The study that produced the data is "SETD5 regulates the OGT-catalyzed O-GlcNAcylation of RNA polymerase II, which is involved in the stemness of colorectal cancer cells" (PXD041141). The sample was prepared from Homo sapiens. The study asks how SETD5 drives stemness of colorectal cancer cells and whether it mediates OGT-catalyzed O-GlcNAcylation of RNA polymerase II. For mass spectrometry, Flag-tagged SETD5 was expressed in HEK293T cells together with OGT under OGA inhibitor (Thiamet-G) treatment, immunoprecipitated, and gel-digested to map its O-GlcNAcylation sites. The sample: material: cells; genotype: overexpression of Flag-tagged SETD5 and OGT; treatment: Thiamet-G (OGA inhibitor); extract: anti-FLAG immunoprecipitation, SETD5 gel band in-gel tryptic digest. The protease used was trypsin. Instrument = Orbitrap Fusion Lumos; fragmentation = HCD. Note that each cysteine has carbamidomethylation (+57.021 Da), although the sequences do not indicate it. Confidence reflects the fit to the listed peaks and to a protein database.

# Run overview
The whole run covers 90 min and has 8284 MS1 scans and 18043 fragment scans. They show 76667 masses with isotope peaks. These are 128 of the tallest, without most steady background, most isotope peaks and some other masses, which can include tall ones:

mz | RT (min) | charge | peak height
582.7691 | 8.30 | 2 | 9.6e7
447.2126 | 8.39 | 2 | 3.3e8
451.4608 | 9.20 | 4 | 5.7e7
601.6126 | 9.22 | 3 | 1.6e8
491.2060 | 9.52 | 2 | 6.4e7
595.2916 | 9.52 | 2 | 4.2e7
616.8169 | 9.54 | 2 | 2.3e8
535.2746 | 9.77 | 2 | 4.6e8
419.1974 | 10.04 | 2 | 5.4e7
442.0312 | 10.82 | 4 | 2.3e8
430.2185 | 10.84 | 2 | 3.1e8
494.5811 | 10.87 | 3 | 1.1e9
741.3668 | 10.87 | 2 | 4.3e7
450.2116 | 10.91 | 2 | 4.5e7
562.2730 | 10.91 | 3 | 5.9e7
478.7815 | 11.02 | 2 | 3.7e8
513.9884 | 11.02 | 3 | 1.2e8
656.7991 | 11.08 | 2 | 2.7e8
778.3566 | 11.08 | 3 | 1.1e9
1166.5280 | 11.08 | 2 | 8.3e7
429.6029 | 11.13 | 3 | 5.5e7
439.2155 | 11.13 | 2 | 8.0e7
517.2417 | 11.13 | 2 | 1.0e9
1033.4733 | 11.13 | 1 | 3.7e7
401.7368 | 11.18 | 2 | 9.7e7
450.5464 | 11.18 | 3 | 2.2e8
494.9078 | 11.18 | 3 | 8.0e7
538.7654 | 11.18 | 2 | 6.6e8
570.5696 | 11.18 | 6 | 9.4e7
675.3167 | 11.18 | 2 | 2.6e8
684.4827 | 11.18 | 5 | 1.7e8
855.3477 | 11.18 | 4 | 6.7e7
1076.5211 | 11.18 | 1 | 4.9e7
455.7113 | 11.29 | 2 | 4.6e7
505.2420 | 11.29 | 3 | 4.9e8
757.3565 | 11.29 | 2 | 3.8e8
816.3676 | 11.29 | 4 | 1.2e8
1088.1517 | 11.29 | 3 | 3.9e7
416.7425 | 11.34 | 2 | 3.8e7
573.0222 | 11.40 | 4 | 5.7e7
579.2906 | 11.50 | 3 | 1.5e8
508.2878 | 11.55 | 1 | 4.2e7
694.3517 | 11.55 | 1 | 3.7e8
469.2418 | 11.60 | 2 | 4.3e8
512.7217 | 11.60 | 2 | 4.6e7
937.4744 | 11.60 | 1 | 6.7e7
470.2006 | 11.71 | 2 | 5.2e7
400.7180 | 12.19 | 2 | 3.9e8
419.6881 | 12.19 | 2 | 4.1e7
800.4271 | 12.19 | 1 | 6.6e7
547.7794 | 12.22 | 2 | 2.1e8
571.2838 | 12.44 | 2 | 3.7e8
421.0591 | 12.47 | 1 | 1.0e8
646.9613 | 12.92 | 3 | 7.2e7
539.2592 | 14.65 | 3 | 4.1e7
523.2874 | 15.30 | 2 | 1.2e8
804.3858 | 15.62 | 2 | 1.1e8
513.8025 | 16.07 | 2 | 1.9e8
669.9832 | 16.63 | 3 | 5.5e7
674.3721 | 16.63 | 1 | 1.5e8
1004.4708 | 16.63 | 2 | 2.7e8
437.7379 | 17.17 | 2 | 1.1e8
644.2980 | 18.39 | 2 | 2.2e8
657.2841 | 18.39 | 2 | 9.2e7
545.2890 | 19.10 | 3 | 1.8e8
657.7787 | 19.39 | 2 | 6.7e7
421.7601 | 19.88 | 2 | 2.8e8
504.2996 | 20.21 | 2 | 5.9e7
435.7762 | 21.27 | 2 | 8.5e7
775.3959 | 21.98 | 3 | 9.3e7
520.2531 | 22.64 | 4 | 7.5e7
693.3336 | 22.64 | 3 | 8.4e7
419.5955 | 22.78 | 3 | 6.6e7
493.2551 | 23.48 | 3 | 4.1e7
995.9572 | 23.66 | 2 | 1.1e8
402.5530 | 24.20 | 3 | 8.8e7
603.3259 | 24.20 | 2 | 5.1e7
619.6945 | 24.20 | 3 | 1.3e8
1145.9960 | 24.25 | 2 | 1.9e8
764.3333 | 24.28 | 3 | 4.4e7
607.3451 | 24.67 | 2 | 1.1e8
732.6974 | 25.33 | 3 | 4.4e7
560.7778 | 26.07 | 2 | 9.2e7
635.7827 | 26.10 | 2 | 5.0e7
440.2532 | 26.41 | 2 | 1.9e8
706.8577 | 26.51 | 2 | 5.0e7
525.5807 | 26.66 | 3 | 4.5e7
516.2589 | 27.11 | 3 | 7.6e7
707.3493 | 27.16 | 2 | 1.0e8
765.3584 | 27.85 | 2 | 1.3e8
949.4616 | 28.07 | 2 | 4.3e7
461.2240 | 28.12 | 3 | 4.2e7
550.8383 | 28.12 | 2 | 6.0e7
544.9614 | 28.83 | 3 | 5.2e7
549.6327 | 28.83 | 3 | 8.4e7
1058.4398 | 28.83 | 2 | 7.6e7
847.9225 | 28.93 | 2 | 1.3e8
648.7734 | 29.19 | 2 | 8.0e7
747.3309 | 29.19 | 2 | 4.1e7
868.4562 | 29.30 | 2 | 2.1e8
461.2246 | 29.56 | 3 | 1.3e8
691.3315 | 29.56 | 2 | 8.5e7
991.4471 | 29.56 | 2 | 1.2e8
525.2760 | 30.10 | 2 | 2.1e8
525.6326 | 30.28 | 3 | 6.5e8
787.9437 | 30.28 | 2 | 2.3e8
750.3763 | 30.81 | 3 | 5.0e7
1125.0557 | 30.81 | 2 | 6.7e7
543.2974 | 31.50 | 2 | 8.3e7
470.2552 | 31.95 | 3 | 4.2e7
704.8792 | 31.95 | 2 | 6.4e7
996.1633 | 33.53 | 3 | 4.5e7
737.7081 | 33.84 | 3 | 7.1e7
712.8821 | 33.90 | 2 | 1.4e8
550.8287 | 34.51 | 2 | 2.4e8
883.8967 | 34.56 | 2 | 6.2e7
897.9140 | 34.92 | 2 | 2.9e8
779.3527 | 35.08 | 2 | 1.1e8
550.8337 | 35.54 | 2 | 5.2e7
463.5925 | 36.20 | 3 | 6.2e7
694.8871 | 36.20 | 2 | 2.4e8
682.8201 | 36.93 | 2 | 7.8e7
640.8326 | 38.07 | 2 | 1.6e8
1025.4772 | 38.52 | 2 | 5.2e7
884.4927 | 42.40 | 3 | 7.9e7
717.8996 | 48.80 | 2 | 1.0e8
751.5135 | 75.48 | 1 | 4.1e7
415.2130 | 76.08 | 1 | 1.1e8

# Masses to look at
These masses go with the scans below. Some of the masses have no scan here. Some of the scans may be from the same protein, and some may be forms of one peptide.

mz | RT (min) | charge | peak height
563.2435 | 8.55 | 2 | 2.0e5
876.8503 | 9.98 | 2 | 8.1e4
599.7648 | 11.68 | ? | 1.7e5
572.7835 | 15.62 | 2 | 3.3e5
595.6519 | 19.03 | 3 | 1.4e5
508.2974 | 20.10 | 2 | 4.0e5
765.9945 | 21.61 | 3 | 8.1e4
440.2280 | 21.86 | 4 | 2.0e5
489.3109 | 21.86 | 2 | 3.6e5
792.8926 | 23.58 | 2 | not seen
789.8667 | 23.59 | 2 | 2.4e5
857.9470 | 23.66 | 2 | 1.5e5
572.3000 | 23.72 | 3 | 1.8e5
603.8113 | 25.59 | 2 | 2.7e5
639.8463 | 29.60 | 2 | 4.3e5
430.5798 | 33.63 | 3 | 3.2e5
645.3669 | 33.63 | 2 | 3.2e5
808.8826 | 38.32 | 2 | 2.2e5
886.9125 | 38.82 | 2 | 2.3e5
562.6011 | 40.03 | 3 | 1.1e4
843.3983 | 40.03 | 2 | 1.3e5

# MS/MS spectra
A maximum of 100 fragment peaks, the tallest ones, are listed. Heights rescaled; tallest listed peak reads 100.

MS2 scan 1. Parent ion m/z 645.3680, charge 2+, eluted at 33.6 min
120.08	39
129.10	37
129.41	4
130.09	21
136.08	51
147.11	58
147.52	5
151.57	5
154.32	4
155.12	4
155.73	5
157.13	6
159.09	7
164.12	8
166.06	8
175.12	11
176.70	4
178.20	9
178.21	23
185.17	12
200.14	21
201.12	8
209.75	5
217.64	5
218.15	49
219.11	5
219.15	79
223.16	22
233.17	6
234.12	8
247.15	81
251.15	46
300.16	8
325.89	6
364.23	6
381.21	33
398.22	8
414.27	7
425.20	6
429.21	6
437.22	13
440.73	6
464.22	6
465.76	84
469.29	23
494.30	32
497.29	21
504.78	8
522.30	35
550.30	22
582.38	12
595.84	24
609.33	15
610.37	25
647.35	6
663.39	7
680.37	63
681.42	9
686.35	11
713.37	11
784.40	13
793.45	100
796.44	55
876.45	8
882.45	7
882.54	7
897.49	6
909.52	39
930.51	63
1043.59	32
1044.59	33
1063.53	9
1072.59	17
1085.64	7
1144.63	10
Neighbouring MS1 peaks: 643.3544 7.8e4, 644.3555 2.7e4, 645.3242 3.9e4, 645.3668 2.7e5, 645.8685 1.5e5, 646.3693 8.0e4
Peak identities:
147.11,y_1+
218.15,y_2+
381.21,y_3+
494.30,y_4+
609.33,y_5+
680.37,y_6+
793.45,y_7+
930.51,y_8+
465.76,y_8++
1043.59,y_9+
522.30,y_9++
595.84,y_10++
247.15,b_2+
497.29,b_4+
610.37,b_5+
796.44,b_7+
909.52,b_8+
1072.59,b_9+
129.10,y_1-H2O+
130.09,y_1-NH3+
200.14,y_2-H2O+
201.12,y_2-NH3+
219.15,a_2+
469.29,a_4+
582.38,a_5+
1044.59,a_9+
223.16,int. LH-CO
251.15,int. LH
300.16,int. LAD
364.23,int. LHL
398.22,int. FLH
437.22,int. HLAD
120.08,Imm-F
136.08,Imm-Y
Match: VFLHLADIYAK [99%]

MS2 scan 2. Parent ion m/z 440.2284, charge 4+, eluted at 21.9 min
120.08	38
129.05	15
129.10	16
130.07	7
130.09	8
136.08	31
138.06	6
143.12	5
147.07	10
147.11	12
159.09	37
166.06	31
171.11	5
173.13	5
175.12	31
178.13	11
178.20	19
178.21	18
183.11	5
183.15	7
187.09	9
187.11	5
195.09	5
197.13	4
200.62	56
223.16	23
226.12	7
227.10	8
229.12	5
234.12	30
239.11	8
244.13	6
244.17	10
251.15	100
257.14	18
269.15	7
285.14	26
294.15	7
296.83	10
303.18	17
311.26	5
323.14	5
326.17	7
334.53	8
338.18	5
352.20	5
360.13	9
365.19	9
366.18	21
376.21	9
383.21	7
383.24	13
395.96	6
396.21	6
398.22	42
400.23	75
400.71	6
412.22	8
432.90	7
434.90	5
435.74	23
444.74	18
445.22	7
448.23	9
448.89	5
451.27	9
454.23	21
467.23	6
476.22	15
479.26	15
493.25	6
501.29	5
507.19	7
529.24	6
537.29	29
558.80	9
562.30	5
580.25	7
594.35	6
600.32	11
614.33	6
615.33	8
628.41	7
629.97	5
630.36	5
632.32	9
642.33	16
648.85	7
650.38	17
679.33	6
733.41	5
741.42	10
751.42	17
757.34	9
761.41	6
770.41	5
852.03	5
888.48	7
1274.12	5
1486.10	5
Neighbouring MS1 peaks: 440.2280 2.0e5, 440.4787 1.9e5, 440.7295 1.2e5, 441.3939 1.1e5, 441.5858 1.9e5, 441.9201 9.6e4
Peak identities:
175.12,y_1+
303.18,y_2+
400.23,y_3+
200.62,y_3++
537.29,y_4+
269.15,y_4++
650.38,y_5+
751.42,y_6+
376.21,y_6++
888.48,y_7+
444.74,y_7++
296.83,y_7+++
501.29,y_8++
334.53,y_8+++
558.80,y_9++
632.32,y_10++
454.23,y_11+++
251.15,b_2+
398.22,b_3+
757.34,b_6+
383.21,y_3-NH3+
733.41,y_6-H2O+
435.74,y_7-H2O++
600.32,y_10-CH4SO++
223.16,a_2+
226.12,int. PQ
229.12,int. DI
239.11,int. HT
257.14,int. HF-CO
285.14,int. HF
352.20,int. IHT
360.13,int. PM(ox)D
366.18,int. DIH
507.19,int. FPM(ox)D
120.08,Imm-F
Match: LHFPM(ox)DIHTLHPQR [99%]

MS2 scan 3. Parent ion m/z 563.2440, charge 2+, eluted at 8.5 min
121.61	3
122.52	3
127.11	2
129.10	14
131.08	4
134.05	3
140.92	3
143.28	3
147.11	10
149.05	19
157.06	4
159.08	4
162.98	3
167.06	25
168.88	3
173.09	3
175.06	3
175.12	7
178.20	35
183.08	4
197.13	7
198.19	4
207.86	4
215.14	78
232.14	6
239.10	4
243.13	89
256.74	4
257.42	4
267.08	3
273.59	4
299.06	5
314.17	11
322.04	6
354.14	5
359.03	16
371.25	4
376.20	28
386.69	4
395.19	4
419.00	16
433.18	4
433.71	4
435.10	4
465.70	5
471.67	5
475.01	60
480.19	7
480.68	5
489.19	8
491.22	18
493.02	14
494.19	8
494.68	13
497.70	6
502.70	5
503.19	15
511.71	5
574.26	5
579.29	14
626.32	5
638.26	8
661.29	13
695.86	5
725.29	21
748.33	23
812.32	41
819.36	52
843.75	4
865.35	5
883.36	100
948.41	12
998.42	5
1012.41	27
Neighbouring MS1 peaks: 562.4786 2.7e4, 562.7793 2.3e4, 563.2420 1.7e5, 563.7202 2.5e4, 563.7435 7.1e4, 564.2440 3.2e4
Peak identities:
175.12,y_1+
232.14,y_2+
376.20,y_4+
491.22,y_5+
638.26,y_6+
725.29,y_7+
812.32,y_8+
883.36,y_9+
1012.41,y_10+
243.13,b_2+
314.17,b_3+
574.26,y_6-CH4SO+
661.29,y_7-CH4SO+
354.14,y_7-H2O++
748.33,y_8-CH4SO+
819.36,y_9-CH4SO+
865.35,y_9-H2O+
433.18,y_9-H2O++
948.41,y_10-CH4SO+
497.70,y_10-H2O++
215.14,a_2+
131.08,int. AS-CO
159.08,int. AS
Match: IEASSM(ox)DGSGR [99%]

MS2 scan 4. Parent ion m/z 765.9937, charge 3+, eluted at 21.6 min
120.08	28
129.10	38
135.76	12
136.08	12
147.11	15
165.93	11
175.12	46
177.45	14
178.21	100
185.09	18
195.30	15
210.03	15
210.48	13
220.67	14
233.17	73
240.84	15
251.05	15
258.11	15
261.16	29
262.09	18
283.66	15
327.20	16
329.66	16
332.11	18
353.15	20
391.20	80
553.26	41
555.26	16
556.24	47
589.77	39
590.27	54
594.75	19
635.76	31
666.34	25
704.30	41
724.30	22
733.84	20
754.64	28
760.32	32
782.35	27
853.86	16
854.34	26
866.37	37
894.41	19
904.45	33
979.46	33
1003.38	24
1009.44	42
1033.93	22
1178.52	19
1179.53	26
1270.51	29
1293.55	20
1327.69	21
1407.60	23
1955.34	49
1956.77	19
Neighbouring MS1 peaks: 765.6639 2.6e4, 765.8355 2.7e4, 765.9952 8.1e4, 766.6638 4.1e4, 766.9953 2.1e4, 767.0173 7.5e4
Peak identities:
175.12,y_1+
553.26,y_4+
666.34,y_5+
904.45,y_7+
1178.52,y_10+
589.77,y_10++
1293.55,y_11+
1407.60,y_12+
704.30,y_12++
782.35,y_14++
1033.93,y_19++
555.26,b_6-H2O+
556.24,b_6-NH3+
760.32,precursor-NH3+++
120.08,Imm-F
590.27,y_10++ iso1
1179.53,y_10+ iso1
Match: QTGTNACGVNN(deam)GGCTHLCFAR [90%]

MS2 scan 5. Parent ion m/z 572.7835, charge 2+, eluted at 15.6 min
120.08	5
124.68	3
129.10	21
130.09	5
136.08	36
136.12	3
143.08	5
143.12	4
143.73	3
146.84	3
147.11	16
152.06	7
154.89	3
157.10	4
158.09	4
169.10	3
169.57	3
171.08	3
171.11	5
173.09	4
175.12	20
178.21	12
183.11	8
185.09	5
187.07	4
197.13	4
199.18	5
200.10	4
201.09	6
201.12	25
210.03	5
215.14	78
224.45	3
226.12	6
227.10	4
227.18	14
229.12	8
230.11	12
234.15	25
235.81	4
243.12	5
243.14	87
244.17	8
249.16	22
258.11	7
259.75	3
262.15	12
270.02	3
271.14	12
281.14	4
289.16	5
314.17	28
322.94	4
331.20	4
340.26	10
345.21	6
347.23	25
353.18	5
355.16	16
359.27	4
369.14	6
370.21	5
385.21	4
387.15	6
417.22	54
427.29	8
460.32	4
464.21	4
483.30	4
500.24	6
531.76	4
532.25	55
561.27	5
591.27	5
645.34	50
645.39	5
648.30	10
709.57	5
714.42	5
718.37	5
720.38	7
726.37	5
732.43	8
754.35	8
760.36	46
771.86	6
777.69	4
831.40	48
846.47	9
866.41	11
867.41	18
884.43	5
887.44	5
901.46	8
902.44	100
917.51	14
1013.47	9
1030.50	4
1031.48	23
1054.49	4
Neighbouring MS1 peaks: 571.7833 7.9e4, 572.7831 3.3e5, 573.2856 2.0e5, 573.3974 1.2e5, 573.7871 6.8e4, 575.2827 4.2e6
Peak identities:
175.12,y_1+
289.16,y_2+
417.22,y_4+
532.25,y_5+
645.34,y_6+
760.36,y_7+
831.40,y_8+
902.44,y_9+
1031.48,y_10+
243.14,b_2+
314.17,b_3+
385.21,b_4+
500.24,b_5+
158.09,y_1-NH3+
884.43,y_9-H2O+
1013.47,y_10-H2O+
215.14,a_2+
143.08,int. AA
173.09,int. EA-CO
187.07,int. AD
201.09,int. EA
201.12,int. DL-CO
229.12,int. DL
258.11,int. AAD
387.15,int. EAAD
Match: IEAADLN(deam)GANR [99%]

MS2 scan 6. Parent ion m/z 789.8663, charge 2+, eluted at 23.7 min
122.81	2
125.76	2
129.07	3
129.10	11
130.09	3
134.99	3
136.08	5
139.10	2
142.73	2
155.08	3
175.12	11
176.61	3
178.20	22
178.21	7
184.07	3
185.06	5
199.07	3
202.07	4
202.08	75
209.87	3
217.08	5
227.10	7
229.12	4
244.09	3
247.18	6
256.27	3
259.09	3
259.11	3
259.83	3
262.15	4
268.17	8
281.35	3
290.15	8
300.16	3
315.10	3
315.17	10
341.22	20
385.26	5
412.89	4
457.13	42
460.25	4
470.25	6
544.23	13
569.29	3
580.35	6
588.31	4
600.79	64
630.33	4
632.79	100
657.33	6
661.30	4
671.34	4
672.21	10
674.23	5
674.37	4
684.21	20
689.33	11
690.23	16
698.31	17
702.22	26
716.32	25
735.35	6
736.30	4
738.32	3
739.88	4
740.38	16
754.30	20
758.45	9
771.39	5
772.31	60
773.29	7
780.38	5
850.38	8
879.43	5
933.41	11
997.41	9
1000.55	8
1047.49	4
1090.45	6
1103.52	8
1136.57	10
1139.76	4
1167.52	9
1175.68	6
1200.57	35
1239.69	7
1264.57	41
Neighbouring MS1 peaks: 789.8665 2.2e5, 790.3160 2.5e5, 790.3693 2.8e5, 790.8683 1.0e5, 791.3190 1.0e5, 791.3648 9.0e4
Peak identities:
175.12,y_1+
290.15,y_2+
460.25,y_4+
588.31,y_5+
735.35,y_6+
850.38,y_7+
997.41,y_8+
1167.52,y_10+
1264.57,y_11+
632.79,y_11++
689.33,y_12++
202.08,b_2+
315.17,b_3+
671.34,y_6-CH4SO+
933.41,y_8-CH4SO+
1103.52,y_10-CH4SO+
1200.57,y_11-CH4SO+
600.79,y_11-CH4SO++
657.33,y_12-CH4SO++
184.07,b_2-H2O+
185.06,b_2-NH3+
268.17,int. LPG
Match: SNLPGLM(ox)DM(ox)QAVDR [99%]

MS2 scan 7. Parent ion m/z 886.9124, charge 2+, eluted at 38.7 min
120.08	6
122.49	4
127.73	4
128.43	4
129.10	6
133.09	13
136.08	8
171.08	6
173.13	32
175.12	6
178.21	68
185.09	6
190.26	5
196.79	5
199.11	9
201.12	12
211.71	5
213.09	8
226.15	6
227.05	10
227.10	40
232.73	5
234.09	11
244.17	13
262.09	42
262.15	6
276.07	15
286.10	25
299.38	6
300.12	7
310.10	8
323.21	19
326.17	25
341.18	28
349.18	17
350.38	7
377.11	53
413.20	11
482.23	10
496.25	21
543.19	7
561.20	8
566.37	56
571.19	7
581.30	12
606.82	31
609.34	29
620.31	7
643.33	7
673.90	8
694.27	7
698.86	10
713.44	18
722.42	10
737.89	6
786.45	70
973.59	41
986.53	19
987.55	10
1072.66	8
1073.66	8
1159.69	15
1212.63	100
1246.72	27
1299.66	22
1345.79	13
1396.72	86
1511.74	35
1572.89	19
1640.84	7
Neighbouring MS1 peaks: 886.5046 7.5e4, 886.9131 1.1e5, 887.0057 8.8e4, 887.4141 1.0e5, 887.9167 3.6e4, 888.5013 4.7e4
Peak identities:
175.12,y_1+
262.15,y_2+
349.18,y_3+
496.25,y_4+
609.34,y_5+
722.42,y_6+
986.53,y_8+
1212.63,y_10+
606.82,y_10++
1299.66,y_11+
1396.72,y_12+
698.86,y_12++
1511.74,y_13+
262.09,b_2+
377.11,b_3+
561.20,b_5+
543.19,b_5-H2O+
234.09,a_2+
185.09,int. PS
199.11,int. PE-CO
213.09,int. DP
227.10,int. PE
276.07,int. CD
300.12,int. DPS
120.08,Imm-F
136.08,Imm-Y
Match: TCDPSPETYLLFSSR [99%]

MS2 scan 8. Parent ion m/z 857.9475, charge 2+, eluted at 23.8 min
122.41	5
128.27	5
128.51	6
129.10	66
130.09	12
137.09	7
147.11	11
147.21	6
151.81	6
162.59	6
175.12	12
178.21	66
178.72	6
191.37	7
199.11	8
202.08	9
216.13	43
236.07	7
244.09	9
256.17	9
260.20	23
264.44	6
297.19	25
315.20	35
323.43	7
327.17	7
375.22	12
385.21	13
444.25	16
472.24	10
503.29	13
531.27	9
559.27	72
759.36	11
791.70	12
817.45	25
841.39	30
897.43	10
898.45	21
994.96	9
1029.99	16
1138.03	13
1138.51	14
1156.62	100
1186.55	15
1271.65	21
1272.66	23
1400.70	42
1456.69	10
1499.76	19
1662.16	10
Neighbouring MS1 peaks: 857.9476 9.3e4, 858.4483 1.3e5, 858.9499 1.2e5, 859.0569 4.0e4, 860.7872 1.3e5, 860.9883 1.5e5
Peak identities:
147.11,y_1+
260.20,y_2+
375.22,y_3+
503.29,y_4+
817.45,y_7+
1156.62,y_10+
1271.65,y_11+
1400.70,y_12+
1499.76,y_13+
216.13,b_2+
315.20,b_3+
444.25,b_4+
559.27,b_5+
898.45,b_8+
129.10,y_1-H2O+
130.09,y_1-NH3+
199.11,b_2-NH3+
297.19,b_3-H2O+
202.08,int. NS
244.09,int. QD
472.24,int. KVED
1272.66,y_11+ iso1
Match: SKVEDPEINSIQDIK [99%]

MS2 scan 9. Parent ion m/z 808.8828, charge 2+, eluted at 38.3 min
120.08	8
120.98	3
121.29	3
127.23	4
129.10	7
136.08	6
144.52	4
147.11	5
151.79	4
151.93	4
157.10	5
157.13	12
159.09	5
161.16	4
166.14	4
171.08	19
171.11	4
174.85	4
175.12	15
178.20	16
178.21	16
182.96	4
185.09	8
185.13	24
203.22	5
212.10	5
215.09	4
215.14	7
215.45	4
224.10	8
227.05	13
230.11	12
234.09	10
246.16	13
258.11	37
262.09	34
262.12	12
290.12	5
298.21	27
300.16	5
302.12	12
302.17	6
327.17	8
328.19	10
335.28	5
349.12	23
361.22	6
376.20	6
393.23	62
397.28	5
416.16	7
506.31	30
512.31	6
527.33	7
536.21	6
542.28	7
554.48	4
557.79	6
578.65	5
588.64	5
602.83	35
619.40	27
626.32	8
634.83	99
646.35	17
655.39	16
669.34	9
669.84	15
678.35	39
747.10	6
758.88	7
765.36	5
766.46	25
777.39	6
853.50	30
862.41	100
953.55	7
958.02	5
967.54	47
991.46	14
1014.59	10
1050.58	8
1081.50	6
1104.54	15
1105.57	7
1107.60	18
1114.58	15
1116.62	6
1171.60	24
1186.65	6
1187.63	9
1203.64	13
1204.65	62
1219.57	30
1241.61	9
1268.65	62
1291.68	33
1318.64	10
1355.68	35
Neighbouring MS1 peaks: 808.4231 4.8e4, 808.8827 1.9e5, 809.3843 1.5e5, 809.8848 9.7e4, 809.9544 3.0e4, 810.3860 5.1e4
Peak identities:
175.12,y_1+
246.16,y_2+
393.23,y_3+
506.31,y_4+
619.40,y_5+
766.46,y_6+
853.50,y_7+
967.54,y_8+
1114.58,y_9+
557.79,y_9++
1171.60,y_10+
1268.65,y_11+
634.83,y_11++
1355.68,y_12+
678.35,y_12++
262.09,b_2+
349.12,b_3+
376.20,y_3-NH3+
1050.58,y_9-CH4SO+
1107.60,y_10-CH4SO+
1204.65,y_11-CH4SO+
602.83,y_11-CH4SO++
626.32,y_11-NH3++
1291.68,y_12-CH4SO+
646.35,y_12-CH4SO++
669.34,y_12-H2O++
234.09,a_2+
157.10,int. SP-CO
185.09,int. SP
302.12,int. PGM(ox)
416.16,int. PGM(ox)N
120.08,Imm-F
Match: TCSPGM(ox)NSFLIFAR [99%]

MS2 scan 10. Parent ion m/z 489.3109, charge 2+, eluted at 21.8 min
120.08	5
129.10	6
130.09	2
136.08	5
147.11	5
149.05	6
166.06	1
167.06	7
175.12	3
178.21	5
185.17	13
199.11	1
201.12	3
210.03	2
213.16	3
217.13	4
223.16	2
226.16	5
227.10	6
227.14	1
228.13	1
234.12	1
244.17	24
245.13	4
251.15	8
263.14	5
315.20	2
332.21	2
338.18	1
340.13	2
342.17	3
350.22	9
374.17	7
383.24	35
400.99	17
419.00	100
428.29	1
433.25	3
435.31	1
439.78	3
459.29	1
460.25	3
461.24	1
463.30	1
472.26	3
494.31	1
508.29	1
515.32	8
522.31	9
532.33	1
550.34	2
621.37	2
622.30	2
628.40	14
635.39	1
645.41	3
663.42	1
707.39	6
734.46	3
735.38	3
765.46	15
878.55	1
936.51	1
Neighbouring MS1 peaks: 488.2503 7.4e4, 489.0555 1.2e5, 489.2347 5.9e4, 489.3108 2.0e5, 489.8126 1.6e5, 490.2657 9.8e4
Peak identities:
147.11,y_1+
244.17,y_2+
315.20,y_3+
428.29,y_4+
515.32,y_5+
628.40,y_6+
765.46,y_7+
383.24,y_7++
878.55,y_8+
439.78,y_8++
213.16,b_2+
350.22,b_3+
463.30,b_4+
550.34,b_5+
663.42,b_6+
332.21,b_6++
734.46,b_7+
129.10,y_1-H2O+
130.09,y_1-NH3+
226.16,y_2-H2O+
227.14,y_2-NH3+
532.33,b_5-H2O+
645.41,b_6-H2O+
185.17,a_2+
338.18,int. HLS
Match: VIHLSLAPK [99%]

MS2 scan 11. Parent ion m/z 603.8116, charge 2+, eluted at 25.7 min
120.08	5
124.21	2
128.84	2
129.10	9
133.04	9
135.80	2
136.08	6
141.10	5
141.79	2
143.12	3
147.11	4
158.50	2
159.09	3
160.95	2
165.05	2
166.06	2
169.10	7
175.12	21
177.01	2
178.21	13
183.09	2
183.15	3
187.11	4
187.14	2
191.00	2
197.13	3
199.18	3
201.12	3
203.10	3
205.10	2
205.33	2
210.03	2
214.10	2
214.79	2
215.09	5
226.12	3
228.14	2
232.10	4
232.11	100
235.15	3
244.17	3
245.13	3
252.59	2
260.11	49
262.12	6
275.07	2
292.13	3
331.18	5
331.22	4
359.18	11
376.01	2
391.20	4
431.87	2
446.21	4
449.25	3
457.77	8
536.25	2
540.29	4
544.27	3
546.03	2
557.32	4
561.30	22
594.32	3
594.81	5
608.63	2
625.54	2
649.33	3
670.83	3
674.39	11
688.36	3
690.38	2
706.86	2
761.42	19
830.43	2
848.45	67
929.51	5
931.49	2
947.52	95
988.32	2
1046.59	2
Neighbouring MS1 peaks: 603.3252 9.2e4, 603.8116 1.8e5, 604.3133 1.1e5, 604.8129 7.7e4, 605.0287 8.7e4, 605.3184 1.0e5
Peak identities:
175.12,y_1+
391.20,y_3+
561.30,y_5+
674.39,y_6+
761.42,y_7+
848.45,y_8+
947.52,y_9+
1046.59,y_10+
260.11,b_2+
359.18,b_3+
446.21,b_4+
544.27,y_5-NH3+
830.43,y_8-H2O+
929.51,y_9-H2O+
133.04,a_1+
232.11,a_2+
331.18,a_3+
594.81,precursor-H2O++
169.10,int. VS-H2O
187.11,int. VS
201.12,int. SL
Match: CVVSSLGITDR [99%]

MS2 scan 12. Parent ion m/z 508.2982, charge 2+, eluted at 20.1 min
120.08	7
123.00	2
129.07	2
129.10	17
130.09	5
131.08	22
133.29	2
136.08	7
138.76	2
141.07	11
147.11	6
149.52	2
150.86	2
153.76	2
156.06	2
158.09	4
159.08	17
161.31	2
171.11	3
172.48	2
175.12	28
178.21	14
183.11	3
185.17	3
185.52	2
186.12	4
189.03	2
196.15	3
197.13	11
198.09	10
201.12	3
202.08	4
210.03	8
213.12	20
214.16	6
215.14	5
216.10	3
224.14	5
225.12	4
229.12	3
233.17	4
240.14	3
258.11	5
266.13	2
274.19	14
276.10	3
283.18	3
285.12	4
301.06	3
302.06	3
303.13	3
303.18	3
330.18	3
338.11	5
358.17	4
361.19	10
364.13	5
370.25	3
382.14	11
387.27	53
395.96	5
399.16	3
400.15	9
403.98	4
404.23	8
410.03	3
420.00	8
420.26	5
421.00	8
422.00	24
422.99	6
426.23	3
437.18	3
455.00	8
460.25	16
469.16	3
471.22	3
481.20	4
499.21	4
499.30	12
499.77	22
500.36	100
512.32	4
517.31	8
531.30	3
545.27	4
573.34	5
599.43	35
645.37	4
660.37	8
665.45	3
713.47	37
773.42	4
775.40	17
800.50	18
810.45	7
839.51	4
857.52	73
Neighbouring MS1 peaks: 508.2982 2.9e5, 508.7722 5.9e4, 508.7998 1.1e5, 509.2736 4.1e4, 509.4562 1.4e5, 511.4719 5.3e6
Peak identities:
175.12,y_1+
274.19,y_2+
387.27,y_3+
500.36,y_4+
599.43,y_5+
713.47,y_6+
800.50,y_7+
857.52,y_8+
159.08,b_2+
216.10,b_3+
303.13,b_4+
158.09,y_1-NH3+
370.25,y_3-NH3+
839.51,y_8-H2O+
420.26,y_8-H2O++
141.07,b_2-H2O+
198.09,b_3-H2O+
285.12,b_4-H2O+
399.16,b_5-H2O+
400.15,b_5-NH3+
499.21,b_6-NH3+
131.08,a_2+
499.30,precursor-H2O++
202.08,int. SN
358.17,int. GSNV
Match: GTGSNVILVR [99%]

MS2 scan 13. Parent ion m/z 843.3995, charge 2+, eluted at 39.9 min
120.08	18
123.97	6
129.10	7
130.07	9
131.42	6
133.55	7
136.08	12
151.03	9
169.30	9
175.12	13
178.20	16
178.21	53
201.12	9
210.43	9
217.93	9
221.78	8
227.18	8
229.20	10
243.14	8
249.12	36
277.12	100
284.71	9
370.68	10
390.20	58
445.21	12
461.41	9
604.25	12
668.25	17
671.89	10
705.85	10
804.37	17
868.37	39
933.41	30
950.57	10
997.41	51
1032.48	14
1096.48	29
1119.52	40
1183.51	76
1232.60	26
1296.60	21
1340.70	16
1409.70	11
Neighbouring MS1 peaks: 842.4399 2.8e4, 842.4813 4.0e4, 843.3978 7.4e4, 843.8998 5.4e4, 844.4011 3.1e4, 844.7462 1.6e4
Peak identities:
175.12,y_1+
668.25,y_5+
868.37,y_7+
997.41,y_8+
1096.48,y_9+
1183.51,y_10+
1296.60,y_11+
1409.70,y_12+
277.12,b_2+
390.20,b_3+
604.25,y_5-CH4SO+
804.37,y_7-CH4SO+
933.41,y_8-CH4SO+
1032.48,y_9-CH4SO+
1119.52,y_10-CH4SO+
1232.60,y_11-CH4SO+
249.12,a_2+
201.12,int. LS
227.18,int. IL
243.14,int. EI
120.08,Imm-F
Match: FEILSVESLCEGM(ox)R [99%]

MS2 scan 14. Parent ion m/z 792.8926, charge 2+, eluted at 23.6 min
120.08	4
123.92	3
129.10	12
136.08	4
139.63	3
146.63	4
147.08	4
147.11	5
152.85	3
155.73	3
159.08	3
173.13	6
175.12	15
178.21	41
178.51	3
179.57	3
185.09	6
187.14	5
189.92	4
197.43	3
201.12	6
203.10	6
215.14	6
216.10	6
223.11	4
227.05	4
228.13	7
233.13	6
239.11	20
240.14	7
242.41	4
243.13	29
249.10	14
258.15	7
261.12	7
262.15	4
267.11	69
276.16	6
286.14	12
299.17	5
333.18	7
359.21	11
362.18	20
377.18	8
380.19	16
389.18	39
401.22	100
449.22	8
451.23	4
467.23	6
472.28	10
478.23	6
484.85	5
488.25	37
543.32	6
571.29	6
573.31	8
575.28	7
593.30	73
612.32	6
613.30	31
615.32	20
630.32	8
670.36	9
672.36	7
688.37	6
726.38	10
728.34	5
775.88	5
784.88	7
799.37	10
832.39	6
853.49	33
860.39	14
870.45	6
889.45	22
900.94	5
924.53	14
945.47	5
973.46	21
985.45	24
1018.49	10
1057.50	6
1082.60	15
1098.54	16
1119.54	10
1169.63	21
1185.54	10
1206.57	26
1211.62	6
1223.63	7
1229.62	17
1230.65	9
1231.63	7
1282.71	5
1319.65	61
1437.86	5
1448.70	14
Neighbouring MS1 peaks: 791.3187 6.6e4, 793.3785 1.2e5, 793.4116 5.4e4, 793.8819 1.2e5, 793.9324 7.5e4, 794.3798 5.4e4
Peak identities:
175.12,y_1+
728.34,y_6+
799.37,y_7+
985.45,y_8+
1098.54,y_9+
1211.62,y_10+
159.08,b_2+
Match: ASSQLLWADAHTER [90%]
Looks chimeric with: HELSTEYIPDPER [z=2] - b_2+ 267.11, b_3+ 380.19, y_3+ 401.22, b_4+ 467.23, y_5+ 613.30, y_6+ 726.38, b_7+ 860.39, y_7+ 889.45, b_8+ 973.46, y_8+ 1018.49, y_9+ 1119.54, b_10+ 1185.54, y_10+ 1206.57, y_11+ 1319.65, y_12+ 1448.70

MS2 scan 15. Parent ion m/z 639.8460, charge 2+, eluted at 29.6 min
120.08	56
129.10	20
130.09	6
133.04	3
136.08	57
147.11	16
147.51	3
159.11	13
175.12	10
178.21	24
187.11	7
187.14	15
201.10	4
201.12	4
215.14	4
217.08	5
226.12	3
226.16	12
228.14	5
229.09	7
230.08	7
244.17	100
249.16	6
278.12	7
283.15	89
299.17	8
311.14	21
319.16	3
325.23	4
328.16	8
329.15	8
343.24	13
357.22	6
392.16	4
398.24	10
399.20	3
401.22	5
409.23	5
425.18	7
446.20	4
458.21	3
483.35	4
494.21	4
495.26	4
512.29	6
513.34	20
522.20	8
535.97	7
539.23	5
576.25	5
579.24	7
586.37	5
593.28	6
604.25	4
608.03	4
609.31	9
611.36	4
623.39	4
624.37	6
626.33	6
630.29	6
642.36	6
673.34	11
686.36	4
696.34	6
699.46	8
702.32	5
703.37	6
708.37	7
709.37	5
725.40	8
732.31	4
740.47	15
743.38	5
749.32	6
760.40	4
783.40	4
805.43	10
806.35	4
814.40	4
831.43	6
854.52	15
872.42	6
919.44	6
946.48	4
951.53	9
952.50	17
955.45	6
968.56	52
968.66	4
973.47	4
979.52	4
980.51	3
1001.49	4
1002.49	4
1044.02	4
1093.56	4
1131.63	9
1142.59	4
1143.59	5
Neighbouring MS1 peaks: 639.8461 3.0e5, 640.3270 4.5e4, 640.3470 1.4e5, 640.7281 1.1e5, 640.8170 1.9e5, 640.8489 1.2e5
Peak identities:
147.11,y_1+
244.17,y_2+
343.24,y_3+
513.34,y_5+
740.47,y_7+
854.52,y_8+
968.56,y_9+
1131.63,y_10+
311.14,b_2+
425.18,b_3+
539.23,b_4+
129.10,y_1-H2O+
130.09,y_1-NH3+
226.16,y_2-H2O+
325.23,y_3-H2O+
624.37,y_6-NH3+
951.53,y_9-NH3+
522.20,b_4-NH3+
749.32,b_6-NH3+
806.35,b_7-NH3+
919.44,b_8-NH3+
283.15,a_2+
201.10,int. NN-CO
228.14,int. VQ
229.09,int. NN
278.12,int. YN
299.17,int. QGL
328.16,int. NNV
392.16,int. YNN
398.24,int. VQGL
399.20,int. NVQG
120.08,Imm-F
136.08,Imm-Y
Match: FYNNVQGLVPK [99%]

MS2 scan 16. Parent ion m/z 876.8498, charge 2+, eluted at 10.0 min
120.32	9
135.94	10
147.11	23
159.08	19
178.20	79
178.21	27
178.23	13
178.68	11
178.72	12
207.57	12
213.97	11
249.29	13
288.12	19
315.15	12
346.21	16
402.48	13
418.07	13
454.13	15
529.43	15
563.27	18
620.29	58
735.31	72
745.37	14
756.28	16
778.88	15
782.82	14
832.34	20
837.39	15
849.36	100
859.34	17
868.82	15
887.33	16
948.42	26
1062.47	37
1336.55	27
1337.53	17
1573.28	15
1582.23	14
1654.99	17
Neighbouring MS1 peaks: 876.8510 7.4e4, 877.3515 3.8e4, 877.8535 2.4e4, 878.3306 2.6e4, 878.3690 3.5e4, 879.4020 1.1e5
Peak identities:
147.11,y_1+
346.21,y_3+
563.27,y_5+
620.29,y_6+
735.31,y_7+
849.36,y_8+
948.42,y_9+
1062.47,y_10+
1336.55,y_12+
159.08,b_2+
288.12,b_3+
832.34,y_8-NH3+
887.33,b_8-NH3+
Match: TGEENCNVNN(deam)GGCAQK [98%]

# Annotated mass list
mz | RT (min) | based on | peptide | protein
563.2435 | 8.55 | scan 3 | IEASSM(ox)DGSGR | LRP4
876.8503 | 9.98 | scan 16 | TGEENCNVNN(deam)GGCAQK | LRP4
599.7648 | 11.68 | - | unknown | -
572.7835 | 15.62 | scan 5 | IEAADLN(deam)GANR | LRP4
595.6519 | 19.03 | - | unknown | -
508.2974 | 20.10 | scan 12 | GTGSNVILVR | LRP4
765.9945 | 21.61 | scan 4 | QTGTNACGVNN(deam)GGCTHLCFAR | LRP4
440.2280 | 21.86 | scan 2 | LHFPM(ox)DIHTLHPQR | LRP4
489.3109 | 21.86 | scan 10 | VIHLSLAPK | PDCD11
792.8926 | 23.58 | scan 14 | ASSQLLWADAHTER | LRP4
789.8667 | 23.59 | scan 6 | SNLPGLM(ox)DM(ox)QAVDR | LRP4
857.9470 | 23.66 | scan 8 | SKVEDPEINSIQDIK | PDCD11
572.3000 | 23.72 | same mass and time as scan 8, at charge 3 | SKVEDPEINSIQDIK | PDCD11
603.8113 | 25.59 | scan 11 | CVVSSLGITDR | PDCD11
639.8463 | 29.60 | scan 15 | FYNNVQGLVPK | PDCD11
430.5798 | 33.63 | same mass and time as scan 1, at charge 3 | VFLHLADIYAK | PDCD11
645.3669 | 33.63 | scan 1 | VFLHLADIYAK | PDCD11
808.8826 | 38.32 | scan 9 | TCSPGM(ox)NSFLIFAR | LRP4
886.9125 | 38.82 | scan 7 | TCDPSPETYLLFSSR | LRP4
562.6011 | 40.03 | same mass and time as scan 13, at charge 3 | FEILSVESLCEGM(ox)R | PDCD11
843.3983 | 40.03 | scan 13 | FEILSVESLCEGM(ox)R | PDCD11

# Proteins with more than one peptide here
- Scans 1, 8, 10, 11, 13 and 15: 6 peptides of Protein RRP5 homolog (PDCD11, Q14690). These scans cover residues 72-85, 151-161, 561-571, 1308-1322, 1693-1703 and 1821-1829 of its 1871 residues.
- Scans 2, 3, 4, 5, 6, 7, 9, 12, 14 and 16: 10 peptides of Low-density lipoprotein receptor-related protein 4 (LRP4, O75096). These scans cover residues 353-368, 579-589, 681-694, 1042-1055, 1221-1245, 1281-1304, 1347-1361 and 1611-1631 of its 1905 residues.